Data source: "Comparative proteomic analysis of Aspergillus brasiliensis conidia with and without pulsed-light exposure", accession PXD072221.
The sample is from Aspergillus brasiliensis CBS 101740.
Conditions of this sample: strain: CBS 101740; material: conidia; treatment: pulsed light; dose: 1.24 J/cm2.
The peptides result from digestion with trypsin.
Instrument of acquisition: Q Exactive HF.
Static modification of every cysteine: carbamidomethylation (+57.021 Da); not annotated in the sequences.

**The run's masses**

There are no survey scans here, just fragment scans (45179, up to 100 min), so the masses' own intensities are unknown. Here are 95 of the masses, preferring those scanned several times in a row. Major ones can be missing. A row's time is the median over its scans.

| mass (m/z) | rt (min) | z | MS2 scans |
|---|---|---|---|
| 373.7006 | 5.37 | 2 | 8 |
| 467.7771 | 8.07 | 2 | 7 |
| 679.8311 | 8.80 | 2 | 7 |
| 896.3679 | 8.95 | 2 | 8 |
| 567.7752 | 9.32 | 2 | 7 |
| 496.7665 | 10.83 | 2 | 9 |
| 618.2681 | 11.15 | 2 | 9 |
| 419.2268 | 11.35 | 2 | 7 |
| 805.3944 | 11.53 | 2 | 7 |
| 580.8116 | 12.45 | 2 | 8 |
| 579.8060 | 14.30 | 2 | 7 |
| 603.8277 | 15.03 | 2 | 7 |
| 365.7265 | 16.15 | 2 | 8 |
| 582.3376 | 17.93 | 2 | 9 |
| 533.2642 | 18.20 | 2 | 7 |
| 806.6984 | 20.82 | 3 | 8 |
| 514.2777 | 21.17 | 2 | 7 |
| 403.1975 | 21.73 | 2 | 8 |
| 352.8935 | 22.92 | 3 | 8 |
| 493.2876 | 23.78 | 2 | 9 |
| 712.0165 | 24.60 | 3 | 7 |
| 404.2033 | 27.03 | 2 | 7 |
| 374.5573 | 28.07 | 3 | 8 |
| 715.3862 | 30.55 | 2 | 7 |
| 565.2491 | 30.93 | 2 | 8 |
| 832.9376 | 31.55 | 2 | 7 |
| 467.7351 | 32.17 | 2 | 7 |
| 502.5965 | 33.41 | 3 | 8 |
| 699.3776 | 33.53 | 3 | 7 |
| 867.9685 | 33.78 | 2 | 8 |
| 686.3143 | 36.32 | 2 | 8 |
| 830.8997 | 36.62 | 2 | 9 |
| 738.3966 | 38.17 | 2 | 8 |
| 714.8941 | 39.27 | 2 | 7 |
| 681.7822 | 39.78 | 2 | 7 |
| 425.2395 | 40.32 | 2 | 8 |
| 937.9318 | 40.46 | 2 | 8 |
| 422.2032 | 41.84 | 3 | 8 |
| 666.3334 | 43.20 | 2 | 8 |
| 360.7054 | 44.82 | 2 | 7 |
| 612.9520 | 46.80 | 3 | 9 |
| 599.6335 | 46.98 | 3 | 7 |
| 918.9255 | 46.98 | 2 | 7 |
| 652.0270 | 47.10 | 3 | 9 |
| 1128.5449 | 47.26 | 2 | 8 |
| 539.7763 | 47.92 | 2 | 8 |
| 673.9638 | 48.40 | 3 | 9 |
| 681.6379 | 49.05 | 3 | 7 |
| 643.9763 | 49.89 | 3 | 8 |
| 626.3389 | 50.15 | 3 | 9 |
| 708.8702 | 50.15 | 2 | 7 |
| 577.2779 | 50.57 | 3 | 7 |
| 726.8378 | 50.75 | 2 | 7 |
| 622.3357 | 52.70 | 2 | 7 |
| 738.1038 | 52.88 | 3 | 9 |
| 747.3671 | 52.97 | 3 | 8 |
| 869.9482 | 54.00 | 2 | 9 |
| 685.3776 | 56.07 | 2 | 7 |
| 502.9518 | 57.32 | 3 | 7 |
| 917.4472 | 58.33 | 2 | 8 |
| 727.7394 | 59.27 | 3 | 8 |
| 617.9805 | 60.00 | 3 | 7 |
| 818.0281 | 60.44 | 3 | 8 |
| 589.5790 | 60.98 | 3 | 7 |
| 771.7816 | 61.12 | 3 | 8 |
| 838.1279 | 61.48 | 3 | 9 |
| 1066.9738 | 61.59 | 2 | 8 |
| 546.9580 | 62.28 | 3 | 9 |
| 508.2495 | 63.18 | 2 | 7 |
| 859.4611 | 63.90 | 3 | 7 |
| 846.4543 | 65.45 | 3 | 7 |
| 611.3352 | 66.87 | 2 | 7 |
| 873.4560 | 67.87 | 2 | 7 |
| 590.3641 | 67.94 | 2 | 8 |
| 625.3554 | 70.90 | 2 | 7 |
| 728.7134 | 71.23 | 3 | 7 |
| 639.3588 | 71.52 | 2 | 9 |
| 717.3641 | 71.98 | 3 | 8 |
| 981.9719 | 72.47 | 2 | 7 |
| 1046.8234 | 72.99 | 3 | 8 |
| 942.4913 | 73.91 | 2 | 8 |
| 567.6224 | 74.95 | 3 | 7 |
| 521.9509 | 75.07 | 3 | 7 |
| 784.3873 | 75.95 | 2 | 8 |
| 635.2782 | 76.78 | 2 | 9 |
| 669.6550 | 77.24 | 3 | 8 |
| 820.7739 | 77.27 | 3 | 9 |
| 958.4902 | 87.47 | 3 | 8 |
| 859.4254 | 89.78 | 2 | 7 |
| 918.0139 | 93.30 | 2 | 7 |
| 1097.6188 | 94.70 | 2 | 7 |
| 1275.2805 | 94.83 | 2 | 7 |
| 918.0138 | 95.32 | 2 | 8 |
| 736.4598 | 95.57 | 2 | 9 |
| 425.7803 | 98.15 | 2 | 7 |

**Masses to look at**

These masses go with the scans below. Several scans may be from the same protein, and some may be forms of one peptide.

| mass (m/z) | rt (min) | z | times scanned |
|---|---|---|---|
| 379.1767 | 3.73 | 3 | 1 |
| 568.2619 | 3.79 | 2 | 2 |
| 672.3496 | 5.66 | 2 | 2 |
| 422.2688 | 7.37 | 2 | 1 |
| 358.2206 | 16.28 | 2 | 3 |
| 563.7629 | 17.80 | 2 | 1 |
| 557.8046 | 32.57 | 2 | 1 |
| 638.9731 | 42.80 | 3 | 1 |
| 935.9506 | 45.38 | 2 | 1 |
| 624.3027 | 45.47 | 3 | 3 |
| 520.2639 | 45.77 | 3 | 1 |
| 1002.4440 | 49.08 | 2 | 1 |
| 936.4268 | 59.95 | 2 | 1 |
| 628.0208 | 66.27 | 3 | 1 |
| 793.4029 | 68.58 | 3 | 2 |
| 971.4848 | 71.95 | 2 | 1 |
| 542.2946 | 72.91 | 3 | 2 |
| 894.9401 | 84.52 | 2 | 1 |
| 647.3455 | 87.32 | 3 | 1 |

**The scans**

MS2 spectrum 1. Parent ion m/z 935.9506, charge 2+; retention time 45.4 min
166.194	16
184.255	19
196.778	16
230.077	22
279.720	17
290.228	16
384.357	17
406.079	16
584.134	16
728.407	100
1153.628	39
Possible sequences:
* GGDASTDNPTNIPHFLSK (confidence 0.60)
Fragment matches:
230.077 b3
728.407 y6
1153.628 y10

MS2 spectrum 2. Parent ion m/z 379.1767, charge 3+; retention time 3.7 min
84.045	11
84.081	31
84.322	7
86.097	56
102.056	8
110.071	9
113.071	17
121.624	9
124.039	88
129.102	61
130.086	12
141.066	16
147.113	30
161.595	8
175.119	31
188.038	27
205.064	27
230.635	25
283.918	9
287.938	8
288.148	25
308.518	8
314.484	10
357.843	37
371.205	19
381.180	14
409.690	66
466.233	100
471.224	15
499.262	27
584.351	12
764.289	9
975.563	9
Possible sequences:
* GM[Oxidation]LGGEDRER (confidence 0.99)
Fragment matches:
84.045 imm(E-18)
86.097 imm(L/I)
102.056 imm(E)
141.066 b2-64
175.119 y1
205.064 b2
230.635 y3(2+)
288.148 y4(2+)
357.843 p-64(3+)
381.180 y6(2+)
409.690 y7(2+)
466.233 y8(2+)

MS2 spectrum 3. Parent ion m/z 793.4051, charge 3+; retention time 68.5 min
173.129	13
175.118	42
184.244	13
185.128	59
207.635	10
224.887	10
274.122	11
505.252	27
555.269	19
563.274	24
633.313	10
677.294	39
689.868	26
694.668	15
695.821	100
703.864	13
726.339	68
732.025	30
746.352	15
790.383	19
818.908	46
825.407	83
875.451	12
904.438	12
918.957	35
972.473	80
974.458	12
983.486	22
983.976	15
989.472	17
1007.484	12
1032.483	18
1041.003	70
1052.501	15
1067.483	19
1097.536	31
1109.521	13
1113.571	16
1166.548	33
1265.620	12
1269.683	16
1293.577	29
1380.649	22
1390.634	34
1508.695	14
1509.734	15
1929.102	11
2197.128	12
Possible sequences:
* ALIDESIKQDVGHFVYSSVDR (confidence 0.99)
Fragment matches:
175.118 y1
185.128 b2
555.269 y9(2+)
563.274 y5
633.313 y11(2+)
703.864 b13(2+)
726.339 y6
732.025 y19(3+)
746.352 y13-17(2+)
818.908 y14(2+)
825.407 y7
875.451 y15(2+)
918.957 y16(2+)
972.473 y8
983.486 y17(2+)
1032.483 y18-17(2+)
1041.003 y18(2+)
1097.536 y19(2+)
1109.521 y9
1113.571 b10
1166.548 y10
1265.620 y11
1380.649 y12
1508.695 y13
Likely co-fragmented peptide: WKNAVDFQPPEYNIGDWSGR, 3+, precursor 793.71. Ions: y4 505.252, y6 677.294, y7 790.383, b8 989.472, y9 1067.483, y11 1293.577, y12 1390.634

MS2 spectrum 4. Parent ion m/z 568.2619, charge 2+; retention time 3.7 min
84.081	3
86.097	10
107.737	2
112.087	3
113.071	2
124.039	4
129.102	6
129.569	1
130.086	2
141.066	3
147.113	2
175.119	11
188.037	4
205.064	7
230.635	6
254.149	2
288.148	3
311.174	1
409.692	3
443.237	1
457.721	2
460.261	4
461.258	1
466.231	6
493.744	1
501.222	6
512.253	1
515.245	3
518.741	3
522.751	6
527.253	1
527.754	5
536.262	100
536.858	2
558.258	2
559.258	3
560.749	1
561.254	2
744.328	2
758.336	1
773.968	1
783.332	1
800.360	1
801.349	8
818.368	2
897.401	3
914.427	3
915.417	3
Same neutral mass as scan 2, in a different charge state and at about the same time. Shared peaks include that scan's b2, y1, y7(2+) and y8(2+).
Possible sequences:
* GM[Oxidation]LGGEDRER (confidence 0.90)
Fragment matches:
86.097 imm(L/I)
112.087 imm(R-17)
141.066 b2-64
175.119 y1
205.064 b2
254.149 b3-64
409.692 y7(2+)
443.237 y3-17
457.721 y8-17(2+)
460.261 y3
466.231 y8(2+)
536.262 p-64(2+)
558.258 y4-17
559.258 p-18(2+)
744.328 y6-17
800.360 y7-18
801.349 y7-17
818.368 y7
897.401 b9-64
914.427 y8-17

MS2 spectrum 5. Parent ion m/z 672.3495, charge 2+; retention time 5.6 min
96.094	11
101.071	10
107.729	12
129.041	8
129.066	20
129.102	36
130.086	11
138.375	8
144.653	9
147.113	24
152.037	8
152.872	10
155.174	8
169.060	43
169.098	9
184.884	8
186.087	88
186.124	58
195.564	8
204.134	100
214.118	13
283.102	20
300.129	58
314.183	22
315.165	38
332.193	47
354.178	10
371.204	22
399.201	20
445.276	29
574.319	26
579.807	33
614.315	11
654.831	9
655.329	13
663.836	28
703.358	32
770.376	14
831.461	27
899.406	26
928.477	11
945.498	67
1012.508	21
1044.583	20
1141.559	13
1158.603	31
Possible sequences:
* GQNVNKEEIQGK (confidence 0.99)
Fragment matches:
101.071 imm(Q)
129.102 y1-18
130.086 y1-17
147.113 y1
169.060 b2-17
186.087 b2
186.124 y2-18
204.134 y2
214.118 int(NV)
283.102 b3-17
300.129 b3
314.183 y3-18
315.165 y3-17
332.193 y3
371.204 a4
399.201 b4
445.276 y4
574.319 y5
579.807 y10(2+)
663.836 p-17(2+)
703.358 y6
770.376 b7
831.461 y7
899.406 b8
928.477 y8-17
945.498 y8
1012.508 b9
1044.583 y9
1158.603 y10

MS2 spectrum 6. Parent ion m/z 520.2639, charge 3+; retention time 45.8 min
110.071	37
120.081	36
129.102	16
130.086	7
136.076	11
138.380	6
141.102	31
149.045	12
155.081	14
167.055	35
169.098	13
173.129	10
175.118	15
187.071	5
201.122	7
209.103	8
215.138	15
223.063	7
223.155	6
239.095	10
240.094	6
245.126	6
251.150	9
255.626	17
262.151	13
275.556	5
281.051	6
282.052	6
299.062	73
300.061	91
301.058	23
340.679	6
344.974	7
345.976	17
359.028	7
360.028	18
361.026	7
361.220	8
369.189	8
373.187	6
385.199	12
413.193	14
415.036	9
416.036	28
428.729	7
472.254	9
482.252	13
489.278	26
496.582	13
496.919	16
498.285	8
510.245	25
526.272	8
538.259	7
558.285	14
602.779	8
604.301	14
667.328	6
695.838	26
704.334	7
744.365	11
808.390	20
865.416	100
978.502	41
Possible sequences:
* APGFAHLGGFDQVSR (confidence 0.99)
Fragment matches:
110.071 imm(H)
120.081 imm(F)
141.102 a2
169.098 b2
175.118 y1
245.126 y2-17
262.151 y2
361.220 y3
373.187 b4
413.193 int(GFAH)
472.254 y4-17
489.278 y4
496.582 y14(3+)
496.919 y14(3+) isotope
510.245 int(PGFAH)
558.285 y10(2+)
604.301 y5
667.328 y12(2+)
695.838 y13(2+)
744.365 y14(2+)
808.390 y7
865.416 y8
978.502 y9

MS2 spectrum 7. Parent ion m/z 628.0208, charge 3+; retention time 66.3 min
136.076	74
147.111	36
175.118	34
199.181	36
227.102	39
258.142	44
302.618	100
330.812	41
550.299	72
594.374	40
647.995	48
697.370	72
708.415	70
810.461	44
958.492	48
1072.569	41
Possible sequences:
* RIPVQNYSIIFFGAQK with an M+1 precursor (confidence 0.90)
Fragment matches:
136.076 imm(Y)
147.111 y1
175.118 b3-18(2+)
258.142 y2-17
550.299 y5
594.374 b5
697.370 y6
708.415 b6
810.461 y7
958.492 b8

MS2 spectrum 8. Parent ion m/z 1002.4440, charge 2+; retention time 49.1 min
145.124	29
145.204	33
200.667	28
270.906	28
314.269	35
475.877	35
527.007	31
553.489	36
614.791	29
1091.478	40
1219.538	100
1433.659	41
Possible sequences:
* EGPSEADVGAALESEDSGAGR (confidence 0.60)
Fragment matches:
1091.478 y11
1219.538 y13
1433.659 y15

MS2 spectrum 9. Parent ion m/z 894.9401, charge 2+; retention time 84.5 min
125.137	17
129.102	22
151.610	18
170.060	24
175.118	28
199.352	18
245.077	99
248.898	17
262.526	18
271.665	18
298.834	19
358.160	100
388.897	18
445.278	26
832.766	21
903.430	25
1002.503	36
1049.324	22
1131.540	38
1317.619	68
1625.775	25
Possible sequences: no peptide assigned

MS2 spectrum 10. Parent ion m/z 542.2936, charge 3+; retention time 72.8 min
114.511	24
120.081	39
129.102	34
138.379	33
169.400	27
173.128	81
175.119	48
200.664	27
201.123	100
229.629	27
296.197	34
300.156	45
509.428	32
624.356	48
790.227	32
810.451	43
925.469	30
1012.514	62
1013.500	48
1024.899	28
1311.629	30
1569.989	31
Possible sequences:
* LSLADISDSVLQHAR (confidence 0.90)
Fragment matches:
173.128 a2
175.119 y1
201.123 b2
296.197 b3-18
300.156 int(LAD)
624.356 y5
810.451 y7
1012.514 y9

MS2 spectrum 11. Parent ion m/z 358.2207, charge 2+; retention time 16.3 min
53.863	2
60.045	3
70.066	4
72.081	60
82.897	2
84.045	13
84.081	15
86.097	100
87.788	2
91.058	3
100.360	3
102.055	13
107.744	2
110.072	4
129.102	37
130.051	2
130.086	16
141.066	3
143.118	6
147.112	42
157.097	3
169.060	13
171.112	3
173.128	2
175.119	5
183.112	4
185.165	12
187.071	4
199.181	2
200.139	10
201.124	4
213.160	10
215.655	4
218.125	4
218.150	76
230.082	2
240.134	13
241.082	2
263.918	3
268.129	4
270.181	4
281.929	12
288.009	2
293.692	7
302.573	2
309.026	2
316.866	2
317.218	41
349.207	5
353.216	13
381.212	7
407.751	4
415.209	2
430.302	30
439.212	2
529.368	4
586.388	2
Possible sequences:
* EGVLVAK (confidence 0.99)
Fragment matches:
72.081 imm(V)
84.045 imm(E-18)
84.081 imm(K-17)
86.097 imm(L/I)
102.055 a1
129.102 y1-18
130.086 y1-17
143.118 int(VA-28)
147.112 y1
157.097 int(GV)
169.060 b2-18
171.112 int(VA)
185.165 int(VL-28)
187.071 b2
200.139 y2-18
201.124 y2-17
213.160 int(VL)
215.655 y4(2+)
218.150 y2
268.129 b3-18
270.181 int(GVL)
317.218 y3
381.212 b4-18
430.302 y4
529.368 y5
586.388 y6

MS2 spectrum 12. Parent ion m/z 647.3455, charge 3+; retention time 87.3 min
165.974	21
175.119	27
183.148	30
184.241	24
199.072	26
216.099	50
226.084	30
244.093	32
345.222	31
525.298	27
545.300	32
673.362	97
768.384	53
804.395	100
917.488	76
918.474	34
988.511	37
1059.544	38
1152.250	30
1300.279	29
Possible sequences:
* NEPLSGAVIAAIMQEAGLR (confidence 0.99)
Fragment matches:
175.119 y1
216.099 a2
226.084 b2-18
244.093 b2
345.222 y3
525.298 int(PLSGAV)
545.300 y5
673.362 y6
768.384 b8
804.395 y7
917.488 y8
988.511 y9
1059.544 y10

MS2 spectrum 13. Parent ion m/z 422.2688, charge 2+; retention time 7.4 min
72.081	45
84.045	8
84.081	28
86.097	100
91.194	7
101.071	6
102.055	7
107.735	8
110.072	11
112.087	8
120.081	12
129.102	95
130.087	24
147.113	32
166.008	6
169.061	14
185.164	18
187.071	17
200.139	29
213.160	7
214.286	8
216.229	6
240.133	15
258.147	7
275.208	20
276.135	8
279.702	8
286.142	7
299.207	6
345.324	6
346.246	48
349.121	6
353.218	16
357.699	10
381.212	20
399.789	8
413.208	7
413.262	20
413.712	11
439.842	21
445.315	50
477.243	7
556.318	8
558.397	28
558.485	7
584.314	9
Relative to scan 11, the neutral mass is about 128.10 Da heavier. Recurring here: scan 11's b2 and y1. Shifted by that mass, divided by the ion's charge: that scan's y2 to 346.246 (y3 here), y3 to 445.315 (y4 here), y4 to 558.397 (y5 here), y4(2+) to 279.702 (y5(2+) here).
Possible sequences:
* EGVLVAKK (confidence 0.99)
Fragment matches:
72.081 imm(V)
84.045 imm(E-18)
84.081 imm(K-17)
86.097 imm(L/I)
102.055 a1
129.102 y1-18
130.087 y1-17
147.113 y1
169.061 b2-18
185.164 int(VL-28)
187.071 b2
200.139 int(AK)
213.160 int(VL)
258.147 a3
275.208 y2
279.702 y5(2+)
286.142 b3
299.207 int(VAK)
346.246 y3
381.212 b4-18
413.262 p-18(2+)
445.315 y4
558.397 y5

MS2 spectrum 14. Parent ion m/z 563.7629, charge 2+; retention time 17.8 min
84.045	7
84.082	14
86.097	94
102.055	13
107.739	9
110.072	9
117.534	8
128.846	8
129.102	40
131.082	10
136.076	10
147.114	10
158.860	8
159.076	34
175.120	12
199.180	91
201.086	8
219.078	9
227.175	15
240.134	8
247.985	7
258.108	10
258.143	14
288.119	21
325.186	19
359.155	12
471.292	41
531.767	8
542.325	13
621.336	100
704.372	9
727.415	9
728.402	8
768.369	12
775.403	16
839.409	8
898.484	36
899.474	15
Possible sequences:
* TGEAM[Oxidation]PTTFR (confidence 0.99)
Fragment matches:
84.045 imm(E-18)
102.055 imm(E)
131.082 a2
159.076 b2
175.120 y1
258.108 int(GEA)
288.119 b3
359.155 b4
531.767 p-64(2+)
621.336 y5
704.372 y6-64
768.369 y6
839.409 y7

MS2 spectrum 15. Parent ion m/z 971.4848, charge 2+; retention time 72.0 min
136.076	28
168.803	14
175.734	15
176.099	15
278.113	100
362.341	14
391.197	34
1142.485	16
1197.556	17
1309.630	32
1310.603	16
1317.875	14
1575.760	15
Possible sequences:
* YNIIQSDLEDAYAAQVK with an M+1 precursor (confidence 0.60)
Fragment matches:
136.076 imm(Y)
278.113 b2
391.197 b3
1309.630 y12

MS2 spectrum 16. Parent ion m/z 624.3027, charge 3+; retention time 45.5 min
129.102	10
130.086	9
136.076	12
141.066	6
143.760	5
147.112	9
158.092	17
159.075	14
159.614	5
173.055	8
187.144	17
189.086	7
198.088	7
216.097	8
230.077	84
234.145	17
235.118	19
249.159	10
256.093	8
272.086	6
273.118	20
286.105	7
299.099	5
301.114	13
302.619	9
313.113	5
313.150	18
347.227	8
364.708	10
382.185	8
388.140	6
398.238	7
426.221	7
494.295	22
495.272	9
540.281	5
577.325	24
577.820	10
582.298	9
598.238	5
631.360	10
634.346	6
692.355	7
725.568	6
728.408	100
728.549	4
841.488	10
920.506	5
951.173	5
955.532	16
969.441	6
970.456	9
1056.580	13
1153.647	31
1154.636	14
Possible sequences:
* GGDASTDNPTNIPHFLSK (confidence 0.99)
Fragment matches:
129.102 y1-18
130.086 y1-17
141.066 int(AS-18)
147.112 y1
159.075 int(AS)
173.055 int(GD)
189.086 int(ST)
198.088 int(TN-18)
216.097 int(TN)
230.077 b3
234.145 y2
235.118 int(PH)
273.118 a4
301.114 b4
313.150 int(NPT)
347.227 y3
364.708 y6(2+)
382.185 int(PHF)
388.140 b5
494.295 y4
495.272 int(IPHF)
577.325 y10(2+)
582.298 int(PHFLS)
631.360 y5
634.346 y11(2+)
728.408 y6
841.488 y7
955.532 y8
1056.580 y9
1153.647 y10

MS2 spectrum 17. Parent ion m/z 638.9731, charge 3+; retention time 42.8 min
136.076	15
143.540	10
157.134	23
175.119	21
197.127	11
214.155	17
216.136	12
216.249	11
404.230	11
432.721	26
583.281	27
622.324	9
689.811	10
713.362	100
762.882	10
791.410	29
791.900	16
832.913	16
Possible sequences:
* GEM[Oxidation]GVFLVSDGSERPYR (confidence 0.90)
Fragment matches:
136.076 imm(Y)
175.119 y1
432.721 y7(2+)
583.281 y10(2+)
713.362 y12(2+)
762.882 y13(2+)
791.410 y14(2+)

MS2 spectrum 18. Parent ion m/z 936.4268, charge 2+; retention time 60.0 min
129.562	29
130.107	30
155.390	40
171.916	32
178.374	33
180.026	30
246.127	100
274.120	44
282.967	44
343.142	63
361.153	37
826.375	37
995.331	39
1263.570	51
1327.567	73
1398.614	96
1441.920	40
Possible sequences:
* CLSLAGDDLTFEQM[Oxidation]QK (confidence 0.90)
Fragment matches:
246.127 a2
274.120 b2
343.142 b3-18
361.153 b3
826.375 y6
1327.567 y11
1398.614 y12

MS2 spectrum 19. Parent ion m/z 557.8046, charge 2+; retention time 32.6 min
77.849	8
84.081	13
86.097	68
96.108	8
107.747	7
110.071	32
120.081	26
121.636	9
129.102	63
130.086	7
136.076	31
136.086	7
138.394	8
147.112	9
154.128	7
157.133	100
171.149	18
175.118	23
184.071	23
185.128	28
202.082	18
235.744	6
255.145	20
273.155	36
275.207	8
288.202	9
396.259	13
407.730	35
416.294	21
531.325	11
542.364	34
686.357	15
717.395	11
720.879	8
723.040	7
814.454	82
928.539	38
Possible sequences:
* GSGVPWDIRK (confidence 0.99)
Fragment matches:
84.081 imm(K-17)
86.097 imm(L/I)
129.102 y1-18
130.086 y1-17
147.112 y1
184.071 b3-18
202.082 b3
407.730 y6(2+)
416.294 y3
531.325 y4
717.395 y5
814.454 y6

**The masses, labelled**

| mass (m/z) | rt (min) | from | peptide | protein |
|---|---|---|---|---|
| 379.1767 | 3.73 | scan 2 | GM[Oxidation]LGGEDRER | Plectin/eS10 N-terminal domain-containing protein (A0A1L9UNZ4) |
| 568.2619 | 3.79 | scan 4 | GM[Oxidation]LGGEDRER | Plectin/eS10 N-terminal domain-containing protein (A0A1L9UNZ4) |
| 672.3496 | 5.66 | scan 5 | GQNVNKEEIQGK | NmrA-like domain-containing protein (A0A1L9UZN0) |
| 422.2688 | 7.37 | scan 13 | EGVLVAKK | Plectin/eS10 N-terminal domain-containing protein (A0A1L9UNZ4) |
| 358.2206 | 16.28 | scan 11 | EGVLVAK | Plectin/eS10 N-terminal domain-containing protein (A0A1L9UNZ4) |
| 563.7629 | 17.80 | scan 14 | TGEAM[Oxidation]PTTFR | NmrA-like domain-containing protein (A0A1L9UZN0) |
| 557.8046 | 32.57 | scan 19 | GSGVPWDIRK | NADH-quinone oxidoreductase subunit D domain-containing protein (A0A1L9UXA8) |
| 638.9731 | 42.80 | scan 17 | GEM[Oxidation]GVFLVSDGSERPYR | NADH-quinone oxidoreductase subunit D domain-containing protein (A0A1L9UXA8) |
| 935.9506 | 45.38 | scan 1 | GGDASTDNPTNIPHFLSK (uncertain) | NmrA-like domain-containing protein (A0A1L9UZN0), if the peptide is right |
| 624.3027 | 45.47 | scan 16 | GGDASTDNPTNIPHFLSK | NmrA-like domain-containing protein (A0A1L9UZN0) |
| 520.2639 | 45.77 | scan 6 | APGFAHLGGFDQVSR | NADH-quinone oxidoreductase subunit D domain-containing protein (A0A1L9UXA8) |
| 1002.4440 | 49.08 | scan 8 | EGPSEADVGAALESEDSGAGR (uncertain) | NADH-quinone oxidoreductase subunit D domain-containing protein (A0A1L9UXA8), if the peptide is right |
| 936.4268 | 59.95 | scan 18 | CLSLAGDDLTFEQM[Oxidation]QK | NmrA-like domain-containing protein (A0A1L9UZN0) |
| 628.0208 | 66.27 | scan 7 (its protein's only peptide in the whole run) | RIPVQNYSIIFFGAQK with an M+1 precursor | phosphoserine transaminase (A0A1L9UYB7) (rests on one peptide) |
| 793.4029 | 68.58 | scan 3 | ALIDESIKQDVGHFVYSSVDR | NmrA-like domain-containing protein (A0A1L9UZN0) |
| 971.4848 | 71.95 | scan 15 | YNIIQSDLEDAYAAQVK with an M+1 precursor (uncertain) | 26S proteasome regulatory subunit 6B homolog (A0A1L9UWL8), if the peptide is right |
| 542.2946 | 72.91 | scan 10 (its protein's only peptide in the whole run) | LSLADISDSVLQHAR | Uncharacterized protein (A0A1L9UK32) (rests on one peptide) |
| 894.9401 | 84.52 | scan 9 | unassigned | - |
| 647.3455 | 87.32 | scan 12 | NEPLSGAVIAAIMQEAGLR | 26S proteasome regulatory subunit 6B homolog (A0A1L9UWL8) |

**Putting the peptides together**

- Scans 2, 4, 11 and 13: 3 peptides of Plectin/eS10 N-terminal domain-containing protein (ASPBRDRAFT_205502, A0A1L9UNZ4). These scans cover residues 37-44 and 122-131 of its 173 residues.
- Scans 3, 5, 14, 16 and 18: 5 peptides of NmrA-like domain-containing protein (ASPBRDRAFT_36380, A0A1L9UZN0). These scans cover residues 4-54, 132-147 and 153-162 of its 217 residues. Scan 1 may belong here too.
- Scans 6, 17 and 19: 3 peptides of NADH-quinone oxidoreductase subunit D domain-containing protein (ASPBRDRAFT_116210, A0A1L9UXA8). These scans cover residues 308-317, 418-434 and 439-453 of its 476 residues. Scan 8 may belong here too.